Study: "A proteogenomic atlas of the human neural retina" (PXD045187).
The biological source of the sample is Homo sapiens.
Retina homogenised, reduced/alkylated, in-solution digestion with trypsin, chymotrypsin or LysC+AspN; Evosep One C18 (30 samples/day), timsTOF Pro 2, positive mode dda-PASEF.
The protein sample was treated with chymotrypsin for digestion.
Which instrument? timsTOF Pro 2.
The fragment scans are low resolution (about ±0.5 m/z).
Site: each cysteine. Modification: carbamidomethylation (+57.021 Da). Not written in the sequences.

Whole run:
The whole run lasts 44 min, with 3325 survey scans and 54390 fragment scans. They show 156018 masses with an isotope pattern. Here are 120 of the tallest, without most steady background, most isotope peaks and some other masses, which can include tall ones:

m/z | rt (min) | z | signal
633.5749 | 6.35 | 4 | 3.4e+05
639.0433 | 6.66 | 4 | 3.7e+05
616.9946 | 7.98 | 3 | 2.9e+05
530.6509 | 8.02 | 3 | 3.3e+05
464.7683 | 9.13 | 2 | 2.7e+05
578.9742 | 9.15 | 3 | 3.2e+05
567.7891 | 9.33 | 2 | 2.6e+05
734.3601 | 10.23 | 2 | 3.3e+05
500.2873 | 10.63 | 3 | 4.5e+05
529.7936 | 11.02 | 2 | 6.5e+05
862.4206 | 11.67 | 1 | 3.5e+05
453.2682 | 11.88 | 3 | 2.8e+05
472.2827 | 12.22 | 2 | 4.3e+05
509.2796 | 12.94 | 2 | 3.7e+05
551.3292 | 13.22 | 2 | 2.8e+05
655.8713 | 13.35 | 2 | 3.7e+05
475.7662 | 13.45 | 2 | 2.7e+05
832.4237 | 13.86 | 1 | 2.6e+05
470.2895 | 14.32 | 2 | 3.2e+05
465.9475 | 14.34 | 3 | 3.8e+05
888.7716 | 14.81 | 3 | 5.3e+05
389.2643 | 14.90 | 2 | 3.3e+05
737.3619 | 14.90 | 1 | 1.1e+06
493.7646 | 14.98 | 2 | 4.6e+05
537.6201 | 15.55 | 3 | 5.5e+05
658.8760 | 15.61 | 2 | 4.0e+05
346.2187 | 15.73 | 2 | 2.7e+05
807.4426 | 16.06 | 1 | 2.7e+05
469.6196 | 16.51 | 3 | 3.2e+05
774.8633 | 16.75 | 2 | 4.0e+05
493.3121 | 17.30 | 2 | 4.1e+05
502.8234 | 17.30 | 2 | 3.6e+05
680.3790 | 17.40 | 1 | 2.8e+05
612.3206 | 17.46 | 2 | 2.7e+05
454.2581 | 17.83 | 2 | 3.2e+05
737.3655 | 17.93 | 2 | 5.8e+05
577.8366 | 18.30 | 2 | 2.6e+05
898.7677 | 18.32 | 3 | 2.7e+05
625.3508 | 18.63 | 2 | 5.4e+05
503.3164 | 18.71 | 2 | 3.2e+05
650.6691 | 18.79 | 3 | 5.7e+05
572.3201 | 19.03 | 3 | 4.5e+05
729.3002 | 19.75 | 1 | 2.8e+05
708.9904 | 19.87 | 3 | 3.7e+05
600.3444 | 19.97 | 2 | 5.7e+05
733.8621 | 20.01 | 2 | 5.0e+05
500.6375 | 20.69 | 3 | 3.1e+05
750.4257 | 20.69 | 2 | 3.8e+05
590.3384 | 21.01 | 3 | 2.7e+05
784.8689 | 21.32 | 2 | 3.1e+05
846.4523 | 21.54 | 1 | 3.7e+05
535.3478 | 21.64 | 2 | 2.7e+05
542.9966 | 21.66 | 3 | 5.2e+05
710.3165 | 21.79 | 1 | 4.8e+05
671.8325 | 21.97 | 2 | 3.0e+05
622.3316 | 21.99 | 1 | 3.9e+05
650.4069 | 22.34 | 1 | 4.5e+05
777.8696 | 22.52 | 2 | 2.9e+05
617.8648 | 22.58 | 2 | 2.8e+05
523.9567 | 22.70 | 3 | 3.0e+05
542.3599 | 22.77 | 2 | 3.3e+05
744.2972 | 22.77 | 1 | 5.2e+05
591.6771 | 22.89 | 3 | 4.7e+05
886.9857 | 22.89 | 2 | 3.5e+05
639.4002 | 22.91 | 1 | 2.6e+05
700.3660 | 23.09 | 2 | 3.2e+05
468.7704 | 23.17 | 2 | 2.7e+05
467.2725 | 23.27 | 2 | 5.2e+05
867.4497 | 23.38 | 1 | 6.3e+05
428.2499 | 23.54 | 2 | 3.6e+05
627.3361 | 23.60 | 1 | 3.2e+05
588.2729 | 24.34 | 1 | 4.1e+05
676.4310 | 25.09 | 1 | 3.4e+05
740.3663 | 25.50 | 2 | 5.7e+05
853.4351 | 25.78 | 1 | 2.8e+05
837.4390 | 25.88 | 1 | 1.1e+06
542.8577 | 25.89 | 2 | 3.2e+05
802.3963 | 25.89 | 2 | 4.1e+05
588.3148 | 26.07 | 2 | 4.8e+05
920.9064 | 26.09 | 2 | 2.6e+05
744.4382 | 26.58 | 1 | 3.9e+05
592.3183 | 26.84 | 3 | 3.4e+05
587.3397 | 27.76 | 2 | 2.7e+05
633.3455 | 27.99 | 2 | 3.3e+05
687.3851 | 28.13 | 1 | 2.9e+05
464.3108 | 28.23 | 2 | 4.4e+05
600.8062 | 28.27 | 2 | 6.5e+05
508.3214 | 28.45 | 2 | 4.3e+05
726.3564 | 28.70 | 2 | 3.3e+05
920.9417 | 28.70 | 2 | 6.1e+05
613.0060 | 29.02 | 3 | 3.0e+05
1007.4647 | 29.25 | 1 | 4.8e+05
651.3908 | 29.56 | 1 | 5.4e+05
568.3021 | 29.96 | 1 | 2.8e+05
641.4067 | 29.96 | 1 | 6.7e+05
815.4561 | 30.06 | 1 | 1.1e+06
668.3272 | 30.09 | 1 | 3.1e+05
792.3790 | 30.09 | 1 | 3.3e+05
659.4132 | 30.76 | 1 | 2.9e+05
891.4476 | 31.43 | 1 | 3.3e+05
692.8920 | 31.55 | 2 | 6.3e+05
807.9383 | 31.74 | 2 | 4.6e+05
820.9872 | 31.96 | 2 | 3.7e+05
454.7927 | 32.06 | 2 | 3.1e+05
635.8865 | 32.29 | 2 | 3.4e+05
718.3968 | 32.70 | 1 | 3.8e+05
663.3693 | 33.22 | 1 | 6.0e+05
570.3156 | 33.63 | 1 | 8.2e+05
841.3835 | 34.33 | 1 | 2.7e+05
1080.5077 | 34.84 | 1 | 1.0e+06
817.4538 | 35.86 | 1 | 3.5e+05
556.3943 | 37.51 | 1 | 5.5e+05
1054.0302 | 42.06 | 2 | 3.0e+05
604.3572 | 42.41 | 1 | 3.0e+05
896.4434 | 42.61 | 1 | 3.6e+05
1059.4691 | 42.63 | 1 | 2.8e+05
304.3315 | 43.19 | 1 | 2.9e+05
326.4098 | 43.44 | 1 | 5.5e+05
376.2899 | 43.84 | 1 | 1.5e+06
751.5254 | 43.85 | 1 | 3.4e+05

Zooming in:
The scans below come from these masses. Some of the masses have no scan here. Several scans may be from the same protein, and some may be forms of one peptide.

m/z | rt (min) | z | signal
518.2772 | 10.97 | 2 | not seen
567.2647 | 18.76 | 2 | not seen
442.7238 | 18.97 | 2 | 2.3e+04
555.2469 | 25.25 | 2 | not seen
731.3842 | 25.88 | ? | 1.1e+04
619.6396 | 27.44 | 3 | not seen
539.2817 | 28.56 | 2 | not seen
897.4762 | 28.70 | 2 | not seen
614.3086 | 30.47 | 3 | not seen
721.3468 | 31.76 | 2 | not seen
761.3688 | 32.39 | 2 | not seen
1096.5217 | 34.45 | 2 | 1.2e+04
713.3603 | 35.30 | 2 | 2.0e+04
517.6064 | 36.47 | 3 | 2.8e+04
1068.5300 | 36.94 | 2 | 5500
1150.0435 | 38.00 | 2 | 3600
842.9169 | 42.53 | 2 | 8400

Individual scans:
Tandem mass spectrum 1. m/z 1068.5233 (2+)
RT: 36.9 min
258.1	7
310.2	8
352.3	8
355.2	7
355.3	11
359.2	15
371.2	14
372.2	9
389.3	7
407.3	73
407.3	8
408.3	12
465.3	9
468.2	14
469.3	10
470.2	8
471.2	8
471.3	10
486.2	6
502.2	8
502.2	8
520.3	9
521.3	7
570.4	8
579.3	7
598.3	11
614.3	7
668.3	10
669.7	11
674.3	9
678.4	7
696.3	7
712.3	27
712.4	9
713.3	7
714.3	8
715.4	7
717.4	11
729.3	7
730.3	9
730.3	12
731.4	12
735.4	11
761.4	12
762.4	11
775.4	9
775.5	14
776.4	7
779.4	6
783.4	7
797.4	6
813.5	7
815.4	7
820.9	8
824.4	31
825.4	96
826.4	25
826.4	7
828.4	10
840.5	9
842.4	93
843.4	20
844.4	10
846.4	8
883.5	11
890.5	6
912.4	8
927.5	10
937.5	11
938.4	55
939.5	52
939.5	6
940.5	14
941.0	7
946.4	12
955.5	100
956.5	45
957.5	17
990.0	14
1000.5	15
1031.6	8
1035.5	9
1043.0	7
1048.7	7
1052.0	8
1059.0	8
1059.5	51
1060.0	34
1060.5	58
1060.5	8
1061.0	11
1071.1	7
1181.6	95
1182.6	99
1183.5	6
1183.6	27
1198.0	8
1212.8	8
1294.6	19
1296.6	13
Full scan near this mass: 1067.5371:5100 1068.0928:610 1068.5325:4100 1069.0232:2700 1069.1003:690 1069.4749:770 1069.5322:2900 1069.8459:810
Peptide call: QEIDENILPSDFGGTLPKY, probability 99%
Annotated peaks: {"258.1": "b2", "310.2": "y2", "371.2": "b3", "389.3": "y3-H2O", "407.3": "y3", "468.2": "b4-H2O", "486.2": "b4", "502.2": "y4-H2O", "520.3": "y4", "598.3": "b5-NH3", "678.4": "y6", "712.3": "b6-NH3", "717.4": "y7-H2O", "729.3": "b6", "735.4": "y7", "761.4": "y14²⁺", "824.4": "b7-H2O", "825.4": "b7-NH3", "826.4": "b7-NH3 iso1", "842.4": "b7", "843.4": "b7 iso1", "883.5": "y16²⁺", "927.5": "a8", "937.5": "b8-H2O", "938.4": "b8-NH3", "955.5": "b8", "956.5": "b8 iso1", "1035.5": "b9-NH3", "1059.5": "precursor-H2O²⁺", "1060.5": "precursor-NH3²⁺", "1181.6": "y11", "1294.6": "y12"}

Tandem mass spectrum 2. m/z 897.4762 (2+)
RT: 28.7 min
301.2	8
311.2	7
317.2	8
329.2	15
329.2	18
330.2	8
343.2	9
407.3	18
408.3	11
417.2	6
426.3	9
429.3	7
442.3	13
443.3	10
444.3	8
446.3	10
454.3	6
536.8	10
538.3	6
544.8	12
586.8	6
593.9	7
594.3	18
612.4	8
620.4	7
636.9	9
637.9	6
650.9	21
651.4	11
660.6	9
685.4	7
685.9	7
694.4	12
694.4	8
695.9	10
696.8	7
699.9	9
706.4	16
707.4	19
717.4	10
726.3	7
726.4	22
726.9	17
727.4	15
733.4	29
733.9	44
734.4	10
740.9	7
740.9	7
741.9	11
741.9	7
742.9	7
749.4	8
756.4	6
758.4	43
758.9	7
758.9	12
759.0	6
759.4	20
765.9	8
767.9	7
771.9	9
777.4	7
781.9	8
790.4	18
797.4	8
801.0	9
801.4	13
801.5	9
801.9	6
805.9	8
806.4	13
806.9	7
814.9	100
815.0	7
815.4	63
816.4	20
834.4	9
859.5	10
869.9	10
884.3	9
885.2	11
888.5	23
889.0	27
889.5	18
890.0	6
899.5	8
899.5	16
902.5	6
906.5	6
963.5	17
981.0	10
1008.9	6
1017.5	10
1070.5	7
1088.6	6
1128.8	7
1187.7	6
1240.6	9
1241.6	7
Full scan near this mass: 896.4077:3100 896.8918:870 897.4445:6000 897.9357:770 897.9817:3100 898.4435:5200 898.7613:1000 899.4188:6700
Peptide call: GGTLPKYDGKAVAEQLF, probability 99%
Annotated peaks: {"301.2": "a4", "311.2": "b4-H2O", "329.2": "b4", "407.3": "y3", "426.3": "b5", "706.4": "y6", "717.4": "b7", "733.4": "y13²⁺", "758.4": "b15²⁺", "777.4": "y7", "814.9": "b16²⁺", "1017.5": "b10", "1070.5": "b11-H2O", "1088.6": "b11", "1187.7": "b12", "1240.6": "y11"}

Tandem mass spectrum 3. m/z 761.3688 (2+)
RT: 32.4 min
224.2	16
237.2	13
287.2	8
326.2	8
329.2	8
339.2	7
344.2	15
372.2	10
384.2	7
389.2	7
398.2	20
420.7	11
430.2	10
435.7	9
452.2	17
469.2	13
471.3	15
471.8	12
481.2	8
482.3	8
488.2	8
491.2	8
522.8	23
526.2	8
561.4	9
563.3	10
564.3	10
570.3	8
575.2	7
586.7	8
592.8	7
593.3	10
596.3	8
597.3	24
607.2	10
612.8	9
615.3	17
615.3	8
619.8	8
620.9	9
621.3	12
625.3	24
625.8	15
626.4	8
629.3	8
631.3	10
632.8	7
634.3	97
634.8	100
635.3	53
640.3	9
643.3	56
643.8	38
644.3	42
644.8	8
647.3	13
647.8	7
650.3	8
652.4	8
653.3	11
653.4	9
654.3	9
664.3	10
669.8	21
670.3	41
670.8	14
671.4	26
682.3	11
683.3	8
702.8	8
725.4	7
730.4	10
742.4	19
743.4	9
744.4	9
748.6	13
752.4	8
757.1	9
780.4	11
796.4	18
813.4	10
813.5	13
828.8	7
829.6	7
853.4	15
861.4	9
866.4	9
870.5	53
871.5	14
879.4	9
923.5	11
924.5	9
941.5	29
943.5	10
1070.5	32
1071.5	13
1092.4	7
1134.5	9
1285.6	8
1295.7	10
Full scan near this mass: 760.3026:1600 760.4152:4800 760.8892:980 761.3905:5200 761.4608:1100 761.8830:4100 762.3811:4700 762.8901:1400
Peptide call: QLFGPQAQAENTAF, probability 99%
Annotated peaks: {"224.2": "b2-H2O", "237.2": "y2", "372.2": "b3-NH3", "389.2": "b3", "452.2": "y4", "526.2": "b5-NH3", "563.3": "y5-H2O", "564.3": "y5-NH3", "634.3": "y6-H2O", "643.3": "a6", "652.4": "y6", "653.3": "b6-H2O", "671.4": "b6", "725.4": "b7-NH3", "742.4": "b7", "743.4": "b7 iso1", "752.4": "precursor-H2O²⁺", "780.4": "y7", "853.4": "b8-NH3", "870.5": "b8", "871.5": "b8 iso1", "923.5": "b9-H2O", "941.5": "b9", "1070.5": "b10", "1071.5": "b10 iso1", "1285.6": "b12"}

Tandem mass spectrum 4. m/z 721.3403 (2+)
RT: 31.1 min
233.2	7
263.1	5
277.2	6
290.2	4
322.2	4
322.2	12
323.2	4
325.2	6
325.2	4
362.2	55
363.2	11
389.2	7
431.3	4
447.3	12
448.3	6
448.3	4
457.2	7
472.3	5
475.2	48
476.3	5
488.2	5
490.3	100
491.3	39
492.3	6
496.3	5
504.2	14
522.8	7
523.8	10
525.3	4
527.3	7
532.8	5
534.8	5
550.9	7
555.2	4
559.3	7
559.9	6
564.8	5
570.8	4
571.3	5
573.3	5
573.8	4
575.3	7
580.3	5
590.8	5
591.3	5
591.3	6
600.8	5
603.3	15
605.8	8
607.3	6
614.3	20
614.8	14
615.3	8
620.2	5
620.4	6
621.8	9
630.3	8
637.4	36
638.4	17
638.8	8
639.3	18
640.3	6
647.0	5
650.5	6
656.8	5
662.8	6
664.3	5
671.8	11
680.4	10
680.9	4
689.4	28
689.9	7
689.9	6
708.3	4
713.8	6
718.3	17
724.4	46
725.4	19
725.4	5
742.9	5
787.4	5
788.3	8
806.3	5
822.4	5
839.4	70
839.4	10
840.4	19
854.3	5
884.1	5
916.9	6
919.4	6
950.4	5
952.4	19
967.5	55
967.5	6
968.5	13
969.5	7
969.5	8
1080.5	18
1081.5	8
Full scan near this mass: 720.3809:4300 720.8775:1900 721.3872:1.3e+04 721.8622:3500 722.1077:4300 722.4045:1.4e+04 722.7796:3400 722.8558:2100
Peptide call: VDM[+15.9949]LQDSFPARF, probability 99%
Annotated peaks: {"322.2": "y2", "362.2": "b3", "363.2": "b3 iso1", "447.3": "a4", "457.2": "b4-H2O", "472.3": "y4-H2O", "475.2": "b4", "476.3": "b4 iso1", "490.3": "y4", "491.3": "y4 iso1", "575.3": "a5", "603.3": "b5", "614.3": "y10²⁺", "620.4": "y5-NH3", "637.4": "y5", "638.4": "y5 iso1", "638.8": "b11²⁺", "671.8": "y11²⁺", "718.3": "b6", "724.4": "y6", "725.4": "y6 iso1", "787.4": "b7-H2O", "788.3": "b7-NH3", "822.4": "y7-NH3", "839.4": "y7", "950.4": "y8-NH3", "952.4": "b8", "967.5": "y8", "1080.5": "y9", "1081.5": "y9 iso1"}

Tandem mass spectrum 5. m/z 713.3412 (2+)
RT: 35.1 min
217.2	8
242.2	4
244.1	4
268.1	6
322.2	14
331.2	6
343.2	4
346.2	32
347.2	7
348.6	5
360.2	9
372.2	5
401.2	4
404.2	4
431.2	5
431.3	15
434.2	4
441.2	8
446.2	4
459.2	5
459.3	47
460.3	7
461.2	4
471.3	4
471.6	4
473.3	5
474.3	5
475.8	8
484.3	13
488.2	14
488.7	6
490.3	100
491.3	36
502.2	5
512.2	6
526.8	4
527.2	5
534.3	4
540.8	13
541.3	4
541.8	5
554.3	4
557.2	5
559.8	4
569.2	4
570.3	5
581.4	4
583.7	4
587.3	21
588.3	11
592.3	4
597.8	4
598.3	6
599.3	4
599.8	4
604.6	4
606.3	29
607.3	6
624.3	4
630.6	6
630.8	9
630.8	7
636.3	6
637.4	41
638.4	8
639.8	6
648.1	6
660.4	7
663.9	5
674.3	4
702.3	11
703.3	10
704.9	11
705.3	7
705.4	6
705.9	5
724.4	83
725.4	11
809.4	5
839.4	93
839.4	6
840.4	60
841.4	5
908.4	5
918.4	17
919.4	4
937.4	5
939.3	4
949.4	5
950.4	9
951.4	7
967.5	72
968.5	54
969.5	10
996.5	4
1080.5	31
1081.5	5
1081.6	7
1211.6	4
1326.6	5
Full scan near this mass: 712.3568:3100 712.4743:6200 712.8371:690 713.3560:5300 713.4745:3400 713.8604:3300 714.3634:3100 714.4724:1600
Against scan 4, the neutral mass is about 16.00 Da lighter. Shared peaks include scan 4's y2, y4, y5, y6, y7, y8 and y9. Moved by the same mass, divided by the ion's charge: scan 4's b3 to 346.2, b4 to 459.3, b5 to 587.3, b6 to 702.3, b11²⁺ to 630.8.
Peptide call: VDMLQDSFPARF, probability 99%
Annotated peaks: {"322.2": "y2", "346.2": "b3", "431.3": "a4", "441.2": "b4-H2O", "459.3": "b4", "460.3": "b4 iso1", "473.3": "y4-NH3", "484.3": "y8²⁺", "490.3": "y4", "491.3": "y4 iso1", "540.8": "y9²⁺", "569.2": "b5-H2O", "570.3": "b5-NH3", "587.3": "b5", "606.3": "y10²⁺", "630.8": "b11²⁺", "637.4": "y5", "638.4": "y5 iso1", "663.9": "y11²⁺", "674.3": "a6", "702.3": "b6", "724.4": "y6", "725.4": "y6 iso1", "839.4": "y7", "908.4": "a8", "918.4": "b8-H2O", "949.4": "y8-H2O", "950.4": "y8-NH3", "967.5": "y8", "968.5": "y8 iso1", "1080.5": "y9", "1081.5": "y9 iso1", "1211.6": "y10", "1326.6": "y11"}

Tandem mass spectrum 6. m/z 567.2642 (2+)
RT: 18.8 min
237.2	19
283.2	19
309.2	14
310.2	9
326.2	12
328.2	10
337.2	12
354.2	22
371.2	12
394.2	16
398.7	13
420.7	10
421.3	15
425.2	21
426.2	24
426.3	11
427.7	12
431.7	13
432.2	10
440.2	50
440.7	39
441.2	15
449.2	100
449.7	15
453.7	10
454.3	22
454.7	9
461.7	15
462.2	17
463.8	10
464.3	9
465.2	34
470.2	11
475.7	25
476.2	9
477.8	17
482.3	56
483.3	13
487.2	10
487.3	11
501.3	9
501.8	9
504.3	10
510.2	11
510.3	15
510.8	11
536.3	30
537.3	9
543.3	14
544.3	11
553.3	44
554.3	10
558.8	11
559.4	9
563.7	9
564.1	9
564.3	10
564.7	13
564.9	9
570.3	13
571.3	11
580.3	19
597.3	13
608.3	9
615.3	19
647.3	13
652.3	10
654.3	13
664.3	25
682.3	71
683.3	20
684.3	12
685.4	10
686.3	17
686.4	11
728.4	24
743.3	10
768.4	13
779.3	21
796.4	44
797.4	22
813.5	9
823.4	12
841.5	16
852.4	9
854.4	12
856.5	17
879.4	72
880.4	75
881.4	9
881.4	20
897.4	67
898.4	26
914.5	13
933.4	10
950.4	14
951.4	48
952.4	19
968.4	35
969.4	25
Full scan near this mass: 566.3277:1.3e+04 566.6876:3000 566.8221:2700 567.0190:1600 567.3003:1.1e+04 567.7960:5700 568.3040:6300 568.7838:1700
Against scan 3, this peptide measures about 388.21 Da lighter. Recurring here: scan 3's y2 and y6. Shifted by that mass: scan 3's b6 to 283.2 (b3 here), b7 to 354.2 (b4 here), b8 to 482.3 (b5 here), b9 to 553.3 (b6 here), b10 to 682.3 (b7 here).
Peptide call: GPQAQAENTAF, probability 99%
Annotated peaks: {"237.2": "y2", "283.2": "b3", "326.2": "a4", "337.2": "b4-NH3", "354.2": "b4", "464.3": "b5-H2O", "465.2": "b5-NH3", "482.3": "b5", "483.3": "b5 iso1", "536.3": "b6-NH3", "537.3": "b6-NH3 iso1", "553.3": "b6", "554.3": "b6 iso1", "652.3": "y6", "664.3": "b7-H2O", "682.3": "b7", "683.3": "b7 iso1", "779.3": "b8-NH3", "796.4": "b8", "797.4": "b8 iso1", "879.4": "b9-H2O", "880.4": "b9-NH3", "881.4": "b9-NH3 iso1", "897.4": "b9", "898.4": "b9 iso1", "950.4": "b10-H2O", "951.4": "b10-NH3", "952.4": "b10-NH3 iso1", "968.4": "b10", "969.4": "b10 iso1"}

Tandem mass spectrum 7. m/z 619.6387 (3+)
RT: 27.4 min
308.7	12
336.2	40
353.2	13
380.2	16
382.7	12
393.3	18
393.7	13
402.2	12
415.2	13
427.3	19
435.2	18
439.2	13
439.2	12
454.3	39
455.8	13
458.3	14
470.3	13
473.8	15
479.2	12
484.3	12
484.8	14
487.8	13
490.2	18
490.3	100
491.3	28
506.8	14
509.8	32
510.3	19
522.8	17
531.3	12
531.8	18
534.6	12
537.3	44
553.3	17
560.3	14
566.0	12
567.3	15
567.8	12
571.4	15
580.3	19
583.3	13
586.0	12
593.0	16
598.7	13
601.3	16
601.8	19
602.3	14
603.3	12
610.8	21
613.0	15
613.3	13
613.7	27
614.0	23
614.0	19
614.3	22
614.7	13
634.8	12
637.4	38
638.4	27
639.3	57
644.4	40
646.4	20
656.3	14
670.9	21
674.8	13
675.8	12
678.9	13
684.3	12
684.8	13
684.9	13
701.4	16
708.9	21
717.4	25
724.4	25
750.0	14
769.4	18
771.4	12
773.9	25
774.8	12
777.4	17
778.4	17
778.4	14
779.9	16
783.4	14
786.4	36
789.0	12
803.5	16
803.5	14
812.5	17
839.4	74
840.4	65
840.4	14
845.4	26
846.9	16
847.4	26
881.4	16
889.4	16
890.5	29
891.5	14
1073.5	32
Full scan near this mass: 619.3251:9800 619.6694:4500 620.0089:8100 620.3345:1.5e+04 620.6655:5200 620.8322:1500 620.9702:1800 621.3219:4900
Against scan 4, this peptide measures about 415.23 Da heavier. Shared peaks include scan 4's y4, y5, y6 and y7. Shifted by that mass: scan 4's b3 to 777.4 (b6 here), b4 to 890.5 (b7 here).
Peptide call: RKM[+15.9949]VDMLQDSFPARF, probability 70%; RKMVDM[+15.9949]LQDSFPARF, probability 30%
Annotated peaks for the leading candidate: {"393.3": "y3", "415.2": "b3-NH3", "484.3": "y8²⁺", "490.3": "y4", "491.3": "y4 iso1", "509.8": "b8²⁺", "531.3": "b4", "567.3": "b9²⁺", "610.8": "b10²⁺", "637.4": "y5", "646.4": "b5", "684.3": "b11²⁺", "724.4": "y6", "777.4": "b6", "839.4": "y7", "890.5": "b7", "891.5": "b7 iso1"}

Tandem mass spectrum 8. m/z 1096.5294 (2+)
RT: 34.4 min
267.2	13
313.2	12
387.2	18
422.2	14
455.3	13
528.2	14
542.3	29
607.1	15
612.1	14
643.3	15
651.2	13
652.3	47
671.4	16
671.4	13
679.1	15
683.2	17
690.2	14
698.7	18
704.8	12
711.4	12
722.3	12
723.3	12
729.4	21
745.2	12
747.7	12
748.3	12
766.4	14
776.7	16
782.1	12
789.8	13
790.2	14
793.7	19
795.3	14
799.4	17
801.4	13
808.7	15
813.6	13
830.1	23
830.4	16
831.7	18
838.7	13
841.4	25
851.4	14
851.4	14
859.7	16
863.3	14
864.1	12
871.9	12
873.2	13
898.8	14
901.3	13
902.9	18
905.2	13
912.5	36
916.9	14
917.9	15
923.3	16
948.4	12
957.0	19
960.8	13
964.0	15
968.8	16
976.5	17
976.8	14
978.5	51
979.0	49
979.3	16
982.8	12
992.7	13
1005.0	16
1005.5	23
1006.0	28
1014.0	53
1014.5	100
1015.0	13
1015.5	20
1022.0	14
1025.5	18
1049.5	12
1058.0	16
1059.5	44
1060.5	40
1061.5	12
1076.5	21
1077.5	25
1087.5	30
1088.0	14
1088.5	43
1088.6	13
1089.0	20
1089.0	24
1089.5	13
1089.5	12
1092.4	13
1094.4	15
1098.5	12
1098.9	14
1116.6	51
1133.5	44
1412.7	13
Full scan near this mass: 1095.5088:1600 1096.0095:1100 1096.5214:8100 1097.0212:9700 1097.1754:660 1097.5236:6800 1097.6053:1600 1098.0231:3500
Against scan 3, the neutral mass is about 670.32 Da heavier. Shared peaks include scan 3's y6. Shifted by that mass: that scan's b3 to 1059.5 (b10 here), b7 to 1412.7 (b14 here).
Peptide call: DGKAVAEQLFGPQAQAENTAF, probability 99%
Annotated peaks: {"542.3": "b6", "643.3": "a7", "652.3": "y6", "671.4": "b7", "799.4": "b8", "851.4": "y8", "912.5": "b9", "978.5": "b19²⁺", "1014.5": "b20²⁺", "1059.5": "b10", "1076.5": "y10", "1087.5": "precursor-H2O²⁺", "1098.5": "b11-H2O", "1116.6": "b11", "1133.5": "y11", "1412.7": "b14"}

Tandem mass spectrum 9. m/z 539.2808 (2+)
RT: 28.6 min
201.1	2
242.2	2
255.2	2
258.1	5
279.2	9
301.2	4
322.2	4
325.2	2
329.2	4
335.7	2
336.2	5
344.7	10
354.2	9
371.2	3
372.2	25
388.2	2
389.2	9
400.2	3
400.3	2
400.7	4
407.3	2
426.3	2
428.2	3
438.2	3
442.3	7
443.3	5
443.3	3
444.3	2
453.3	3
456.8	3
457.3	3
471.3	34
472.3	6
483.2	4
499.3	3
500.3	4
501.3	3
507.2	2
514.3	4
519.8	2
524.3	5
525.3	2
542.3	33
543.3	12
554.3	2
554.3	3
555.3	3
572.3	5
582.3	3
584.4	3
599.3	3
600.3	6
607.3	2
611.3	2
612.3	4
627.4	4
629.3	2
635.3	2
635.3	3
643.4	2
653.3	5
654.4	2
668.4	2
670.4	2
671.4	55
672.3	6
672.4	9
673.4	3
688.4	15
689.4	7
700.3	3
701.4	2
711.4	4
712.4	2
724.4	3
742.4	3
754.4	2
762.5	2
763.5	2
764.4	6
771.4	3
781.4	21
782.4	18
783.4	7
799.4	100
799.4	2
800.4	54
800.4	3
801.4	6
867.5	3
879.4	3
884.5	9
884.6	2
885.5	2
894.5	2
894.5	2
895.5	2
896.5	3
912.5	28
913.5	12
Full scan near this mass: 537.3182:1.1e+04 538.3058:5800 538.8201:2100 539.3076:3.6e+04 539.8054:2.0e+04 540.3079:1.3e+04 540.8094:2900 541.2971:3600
Against scan 2, this peptide measures about 716.39 Da lighter. Recurring here: that scan's y3. Shifted by that mass: scan 2's b10 to 301.2 (b3 here), b11 to 372.2 (b4 here), b12 to 471.3 (b5 here).
Peptide call: DGKAVAEQLF, probability 99%
Annotated peaks: {"279.2": "y2", "301.2": "b3", "354.2": "b4-H2O", "372.2": "b4", "389.2": "y3-H2O", "407.3": "y3", "471.3": "b5", "472.3": "b5 iso1", "524.3": "b6-H2O", "542.3": "b6", "543.3": "b6 iso1", "607.3": "y5", "653.3": "b7-H2O", "671.4": "b7", "672.3": "b7 iso1", "688.4": "y6-H2O", "781.4": "b8-H2O", "799.4": "b8", "884.5": "a9", "894.5": "b9-H2O", "912.5": "b9", "913.5": "b9 iso1"}

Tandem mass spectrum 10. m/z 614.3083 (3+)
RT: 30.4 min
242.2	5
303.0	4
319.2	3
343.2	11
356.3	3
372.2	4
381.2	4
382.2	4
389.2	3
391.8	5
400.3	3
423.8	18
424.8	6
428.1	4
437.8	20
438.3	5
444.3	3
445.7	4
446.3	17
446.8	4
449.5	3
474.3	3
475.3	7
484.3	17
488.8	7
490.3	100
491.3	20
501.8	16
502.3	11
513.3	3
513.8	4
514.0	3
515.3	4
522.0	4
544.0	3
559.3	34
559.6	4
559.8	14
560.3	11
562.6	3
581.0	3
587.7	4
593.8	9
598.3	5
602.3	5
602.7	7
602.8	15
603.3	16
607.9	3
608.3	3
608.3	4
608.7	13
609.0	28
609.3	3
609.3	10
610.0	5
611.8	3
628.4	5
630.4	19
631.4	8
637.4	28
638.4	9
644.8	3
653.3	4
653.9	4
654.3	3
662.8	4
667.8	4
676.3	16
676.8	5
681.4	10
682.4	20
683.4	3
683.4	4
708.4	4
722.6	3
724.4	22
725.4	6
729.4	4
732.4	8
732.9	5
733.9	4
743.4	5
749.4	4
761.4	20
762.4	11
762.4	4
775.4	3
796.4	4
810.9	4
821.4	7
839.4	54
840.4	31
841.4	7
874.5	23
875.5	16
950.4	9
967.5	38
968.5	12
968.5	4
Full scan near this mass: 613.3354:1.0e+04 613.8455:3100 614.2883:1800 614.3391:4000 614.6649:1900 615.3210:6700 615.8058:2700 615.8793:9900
Relative to scan 5, this peptide measures about 415.24 Da heavier. Recurring here: scan 5's y4, y5, y6, y7, y8 and y8²⁺. Shifted by that mass: that scan's b3 to 761.4 (b6 here), b4 to 874.5 (b7 here).
Peptide call: RKMVDMLQDSFPARF, probability 99%
Annotated peaks: {"437.8": "b7²⁺", "484.3": "y8²⁺", "490.3": "y4", "491.3": "y4 iso1", "501.8": "b8²⁺", "515.3": "b4", "559.3": "b9²⁺", "593.8": "b10-H2O²⁺", "602.8": "b10²⁺", "608.7": "precursor-H2O³⁺", "630.4": "b5", "631.4": "b5 iso1", "637.4": "y5", "638.4": "y5 iso1", "676.3": "b11²⁺", "724.4": "y6", "725.4": "y6 iso1", "761.4": "b6", "762.4": "b6 iso1", "839.4": "y7", "840.4": "y7 iso1", "874.5": "b7", "875.5": "b7 iso1", "950.4": "y8-NH3", "967.5": "y8", "968.5": "y8 iso1"}

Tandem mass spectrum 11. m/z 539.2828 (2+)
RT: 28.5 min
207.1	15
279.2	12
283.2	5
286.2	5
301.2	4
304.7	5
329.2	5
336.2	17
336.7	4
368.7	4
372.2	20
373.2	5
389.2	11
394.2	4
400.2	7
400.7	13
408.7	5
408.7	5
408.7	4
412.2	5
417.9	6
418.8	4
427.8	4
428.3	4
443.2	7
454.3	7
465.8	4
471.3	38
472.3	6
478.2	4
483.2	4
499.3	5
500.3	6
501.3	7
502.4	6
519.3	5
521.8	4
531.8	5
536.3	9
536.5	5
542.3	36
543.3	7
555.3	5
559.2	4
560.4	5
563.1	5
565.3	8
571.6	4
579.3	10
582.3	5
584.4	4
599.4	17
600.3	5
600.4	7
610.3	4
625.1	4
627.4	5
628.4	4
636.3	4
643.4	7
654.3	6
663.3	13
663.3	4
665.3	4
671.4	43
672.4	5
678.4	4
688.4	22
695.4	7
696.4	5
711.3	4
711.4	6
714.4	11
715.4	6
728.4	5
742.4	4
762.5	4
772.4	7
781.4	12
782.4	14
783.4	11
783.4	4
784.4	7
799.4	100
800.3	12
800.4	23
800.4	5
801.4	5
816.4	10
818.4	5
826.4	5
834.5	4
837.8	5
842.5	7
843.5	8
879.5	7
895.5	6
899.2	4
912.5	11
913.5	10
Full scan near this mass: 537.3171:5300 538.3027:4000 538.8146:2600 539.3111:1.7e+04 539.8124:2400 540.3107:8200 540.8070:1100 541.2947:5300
Same precursor as scan 9 and at about the same time. The peaks in common include scan 9's b3, b4, b5, b6, b7, b8, b9 and y2.
Peptide call: DGKAVAEQLF, probability 99%
Annotated peaks: {"279.2": "y2", "283.2": "b3-H2O", "301.2": "b3", "336.2": "b7²⁺", "372.2": "b4", "373.2": "b4 iso1", "389.2": "y3-H2O", "454.3": "b5-NH3", "471.3": "b5", "472.3": "b5 iso1", "519.3": "y4-NH3", "536.3": "y4", "542.3": "b6", "543.3": "b6 iso1", "654.3": "b7-NH3", "671.4": "b7", "672.4": "b7 iso1", "688.4": "y6-H2O", "781.4": "b8-H2O", "782.4": "b8-NH3", "799.4": "b8", "800.3": "b8 iso1", "895.5": "b9-NH3", "912.5": "b9"}

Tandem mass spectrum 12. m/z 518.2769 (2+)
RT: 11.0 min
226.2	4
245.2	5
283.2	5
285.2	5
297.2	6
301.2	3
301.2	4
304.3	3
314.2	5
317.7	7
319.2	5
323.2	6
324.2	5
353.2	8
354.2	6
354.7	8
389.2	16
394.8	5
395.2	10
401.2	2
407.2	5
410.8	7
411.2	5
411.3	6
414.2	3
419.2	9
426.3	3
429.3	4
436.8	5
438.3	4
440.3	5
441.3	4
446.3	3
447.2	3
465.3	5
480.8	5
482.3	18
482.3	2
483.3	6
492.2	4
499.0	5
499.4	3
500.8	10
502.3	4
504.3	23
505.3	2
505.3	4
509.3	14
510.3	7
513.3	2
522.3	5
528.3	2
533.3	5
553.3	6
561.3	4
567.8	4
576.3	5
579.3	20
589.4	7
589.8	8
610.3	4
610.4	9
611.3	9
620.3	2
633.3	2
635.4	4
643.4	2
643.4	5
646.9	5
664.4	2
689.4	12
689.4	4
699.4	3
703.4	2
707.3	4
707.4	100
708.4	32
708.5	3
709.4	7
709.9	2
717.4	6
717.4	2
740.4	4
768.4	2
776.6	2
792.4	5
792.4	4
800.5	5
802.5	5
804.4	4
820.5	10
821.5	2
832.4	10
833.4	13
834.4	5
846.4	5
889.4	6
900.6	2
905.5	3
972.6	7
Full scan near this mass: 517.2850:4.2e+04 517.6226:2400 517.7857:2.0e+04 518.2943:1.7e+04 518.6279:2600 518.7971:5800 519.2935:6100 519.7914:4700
Relative to scan 2, this peptide measures about 758.40 Da lighter. Recurring here: scan 2's b5 and b7. Moved by the same mass: scan 2's y11 to 482.3 (y4 here).
Peptide call: GGTLPKYDGK, probability 99%
Annotated peaks: {"319.2": "y3", "426.3": "b5", "482.3": "y4", "509.3": "precursor-H2O²⁺", "610.4": "y5", "689.4": "y6-H2O or a7", "699.4": "b7-H2O", "707.4": "y6", "708.4": "y6 iso1", "717.4": "b7", "802.5": "y7-H2O", "820.5": "y7", "821.5": "y7 iso1", "832.4": "b8", "889.4": "b9"}

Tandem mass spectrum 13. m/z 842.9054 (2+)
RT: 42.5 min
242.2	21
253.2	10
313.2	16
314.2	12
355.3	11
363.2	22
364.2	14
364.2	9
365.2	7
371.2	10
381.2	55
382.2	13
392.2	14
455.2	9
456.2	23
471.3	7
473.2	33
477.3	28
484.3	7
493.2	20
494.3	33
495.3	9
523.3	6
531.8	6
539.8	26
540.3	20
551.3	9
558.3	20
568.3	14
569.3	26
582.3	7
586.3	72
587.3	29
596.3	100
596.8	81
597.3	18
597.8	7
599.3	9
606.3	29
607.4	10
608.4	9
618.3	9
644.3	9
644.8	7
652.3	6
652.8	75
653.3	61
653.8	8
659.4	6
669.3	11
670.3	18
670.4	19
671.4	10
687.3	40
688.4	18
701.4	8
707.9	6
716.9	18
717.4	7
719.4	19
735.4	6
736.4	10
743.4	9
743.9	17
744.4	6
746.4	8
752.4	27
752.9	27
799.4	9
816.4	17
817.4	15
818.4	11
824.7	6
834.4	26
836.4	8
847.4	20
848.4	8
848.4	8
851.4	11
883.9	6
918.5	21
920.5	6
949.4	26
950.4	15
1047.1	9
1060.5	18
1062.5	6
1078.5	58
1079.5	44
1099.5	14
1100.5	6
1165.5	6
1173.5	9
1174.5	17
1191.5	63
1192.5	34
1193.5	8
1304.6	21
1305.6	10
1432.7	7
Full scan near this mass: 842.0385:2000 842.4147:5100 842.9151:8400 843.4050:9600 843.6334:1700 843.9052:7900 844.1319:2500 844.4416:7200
Peptide call: QSQEITFDEILQAY, probability 99%
Annotated peaks: {"253.2": "y2", "363.2": "y3-H2O", "381.2": "y3", "382.2": "y3 iso1", "455.2": "b4-H2O", "456.2": "b4-NH3", "473.2": "b4", "477.3": "y4-NH3", "494.3": "y4", "495.3": "y4 iso1", "558.3": "a5", "568.3": "b5-H2O", "569.3": "b5-NH3", "586.3": "b5", "587.3": "b5 iso1", "607.4": "y5", "659.4": "a6", "669.3": "b6-H2O", "670.4": "b6-NH3", "671.4": "b6-NH3 iso1", "687.3": "b6", "688.4": "b6 iso1", "719.4": "y6-NH3", "736.4": "y6", "816.4": "b7-H2O", "851.4": "y7", "949.4": "b8", "950.4": "b8 iso1", "1060.5": "b9-H2O", "1078.5": "b9", "1079.5": "b9 iso1", "1099.5": "y9", "1100.5": "y9 iso1", "1173.5": "b10-H2O", "1174.5": "b10-NH3", "1191.5": "b10", "1192.5": "b10 iso1", "1304.6": "b11", "1305.6": "b11 iso1", "1432.7": "b12"}

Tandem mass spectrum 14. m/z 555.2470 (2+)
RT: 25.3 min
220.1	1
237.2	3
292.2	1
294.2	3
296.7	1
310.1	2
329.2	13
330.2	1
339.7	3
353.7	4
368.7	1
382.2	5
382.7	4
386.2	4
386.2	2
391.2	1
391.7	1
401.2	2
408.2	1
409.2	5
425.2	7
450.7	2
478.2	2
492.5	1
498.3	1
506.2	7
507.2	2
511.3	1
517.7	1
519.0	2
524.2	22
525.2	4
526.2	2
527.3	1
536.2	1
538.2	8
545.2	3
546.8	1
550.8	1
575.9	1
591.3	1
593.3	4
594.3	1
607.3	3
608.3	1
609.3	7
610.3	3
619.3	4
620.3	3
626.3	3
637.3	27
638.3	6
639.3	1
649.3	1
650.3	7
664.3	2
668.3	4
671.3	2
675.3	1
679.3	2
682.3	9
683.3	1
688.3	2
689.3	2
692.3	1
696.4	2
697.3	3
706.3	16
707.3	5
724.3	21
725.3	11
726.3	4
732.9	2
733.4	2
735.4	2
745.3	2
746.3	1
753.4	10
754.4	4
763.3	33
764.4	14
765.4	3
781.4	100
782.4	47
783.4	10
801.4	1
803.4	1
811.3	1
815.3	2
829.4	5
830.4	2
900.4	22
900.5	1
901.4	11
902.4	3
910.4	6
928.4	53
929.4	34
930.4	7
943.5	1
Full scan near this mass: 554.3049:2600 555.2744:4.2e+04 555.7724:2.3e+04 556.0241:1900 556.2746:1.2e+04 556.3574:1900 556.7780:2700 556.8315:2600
Peptide call: VHGDDLSGFY, probability 99%
Annotated peaks: {"237.2": "b2", "294.2": "b3", "329.2": "y2", "386.2": "y3", "409.2": "b4", "506.2": "b5-H2O", "507.2": "b5-H2O iso1", "524.2": "b5", "525.2": "b5 iso1", "609.3": "a6", "619.3": "b6-H2O", "637.3": "b6", "638.3": "b6 iso1", "696.4": "a7", "706.3": "b7-H2O", "707.3": "b7-H2O iso1", "724.3": "b7", "725.3": "b7 iso1", "753.4": "a8", "763.3": "b8-H2O", "764.4": "b8-H2O iso1", "781.4": "b8", "782.4": "b8 iso1", "900.4": "a9", "910.4": "b9-H2O", "928.4": "b9", "929.4": "b9 iso1"}

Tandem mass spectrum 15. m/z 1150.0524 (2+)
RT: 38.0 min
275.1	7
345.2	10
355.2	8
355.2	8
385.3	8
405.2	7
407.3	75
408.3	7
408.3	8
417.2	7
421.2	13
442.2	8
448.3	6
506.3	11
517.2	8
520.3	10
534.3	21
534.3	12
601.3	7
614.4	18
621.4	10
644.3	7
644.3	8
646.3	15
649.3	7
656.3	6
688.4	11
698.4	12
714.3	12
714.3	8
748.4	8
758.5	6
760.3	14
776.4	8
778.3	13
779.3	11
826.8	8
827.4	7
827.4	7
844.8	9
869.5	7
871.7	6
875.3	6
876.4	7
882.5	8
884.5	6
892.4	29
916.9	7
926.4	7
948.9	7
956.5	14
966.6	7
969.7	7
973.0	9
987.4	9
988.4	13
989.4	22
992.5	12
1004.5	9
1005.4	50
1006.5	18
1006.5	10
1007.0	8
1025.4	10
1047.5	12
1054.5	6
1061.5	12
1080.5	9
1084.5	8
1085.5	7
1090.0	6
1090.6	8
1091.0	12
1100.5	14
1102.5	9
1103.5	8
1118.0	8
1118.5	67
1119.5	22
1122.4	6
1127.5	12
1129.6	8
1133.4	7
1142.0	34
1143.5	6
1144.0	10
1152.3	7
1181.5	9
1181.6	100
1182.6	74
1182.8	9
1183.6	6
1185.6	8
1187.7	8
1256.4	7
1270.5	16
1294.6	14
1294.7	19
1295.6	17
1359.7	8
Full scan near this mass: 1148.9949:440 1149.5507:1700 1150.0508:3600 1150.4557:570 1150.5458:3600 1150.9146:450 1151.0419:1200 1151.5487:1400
Relative to scan 1, this peptide measures about 163.06 Da heavier. Shared peaks include that scan's y3, y4, y11 and y12. Shifted by that mass: scan 1's b2 to 421.2 (b3 here), b3 to 534.3 (b4 here), b4 to 649.3 (b5 here), b6 to 892.4 (b7 here), b7 to 1005.4 (b8 here).
Peptide call: YQEIDENILPSDFGGTLPKY, probability 99%
Annotated peaks: {"275.1": "b2-NH3", "407.3": "y3", "408.3": "y3 iso1", "421.2": "b3", "506.3": "a4", "517.2": "b4-NH3", "520.3": "y4", "534.3": "b4", "621.4": "y5", "649.3": "b5", "760.3": "b6-H2O", "778.3": "b6", "875.3": "b7-NH3", "882.5": "y8", "892.4": "b7", "987.4": "b8-H2O", "988.4": "b8-NH3", "1004.5": "y18²⁺", "1005.4": "b8", "1006.5": "b8 iso1", "1084.5": "y10", "1085.5": "y10 iso1", "1090.6": "a9", "1100.5": "b9-H2O", "1118.5": "b9", "1119.5": "b9 iso1", "1142.0": "precursor-NH3²⁺", "1181.6": "y11", "1182.6": "y11 iso1", "1294.7": "y12", "1295.6": "y12 iso1"}

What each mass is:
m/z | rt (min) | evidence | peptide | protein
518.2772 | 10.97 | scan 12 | GGTLPKYDGK | RLBP1
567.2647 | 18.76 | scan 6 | GPQAQAENTAF | RLBP1
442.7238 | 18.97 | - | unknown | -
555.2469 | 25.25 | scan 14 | VHGDDLSGFY | RLBP1
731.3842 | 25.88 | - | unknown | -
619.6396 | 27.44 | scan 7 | RKM[+15.9949]VDMLQDSFPARF (site uncertain) | RLBP1
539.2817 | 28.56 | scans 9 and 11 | DGKAVAEQLF | RLBP1
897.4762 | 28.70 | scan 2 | GGTLPKYDGKAVAEQLF | RLBP1
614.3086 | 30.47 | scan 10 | RKMVDMLQDSFPARF | RLBP1
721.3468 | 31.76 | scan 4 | VDM[+15.9949]LQDSFPARF | RLBP1
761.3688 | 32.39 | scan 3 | QLFGPQAQAENTAF | RLBP1
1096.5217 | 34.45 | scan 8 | DGKAVAEQLFGPQAQAENTAF | RLBP1
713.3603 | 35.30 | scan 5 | VDMLQDSFPARF | RLBP1
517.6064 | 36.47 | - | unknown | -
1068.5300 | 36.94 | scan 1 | QEIDENILPSDFGGTLPKY | RLBP1
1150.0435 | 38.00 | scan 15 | YQEIDENILPSDFGGTLPKY | RLBP1
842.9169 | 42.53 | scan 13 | QSQEITFDEILQAY | RLBP1

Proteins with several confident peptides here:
- Scans 1, 2, 3, 4, 5, 6, 7, 8, 9, 10, 11, 12, 13, 14 and 15: 12 peptides of Retinaldehyde-binding protein 1 (RLBP1, P12271). These scans cover residues 167-180, 221-235 and 268-317 of its 317 residues.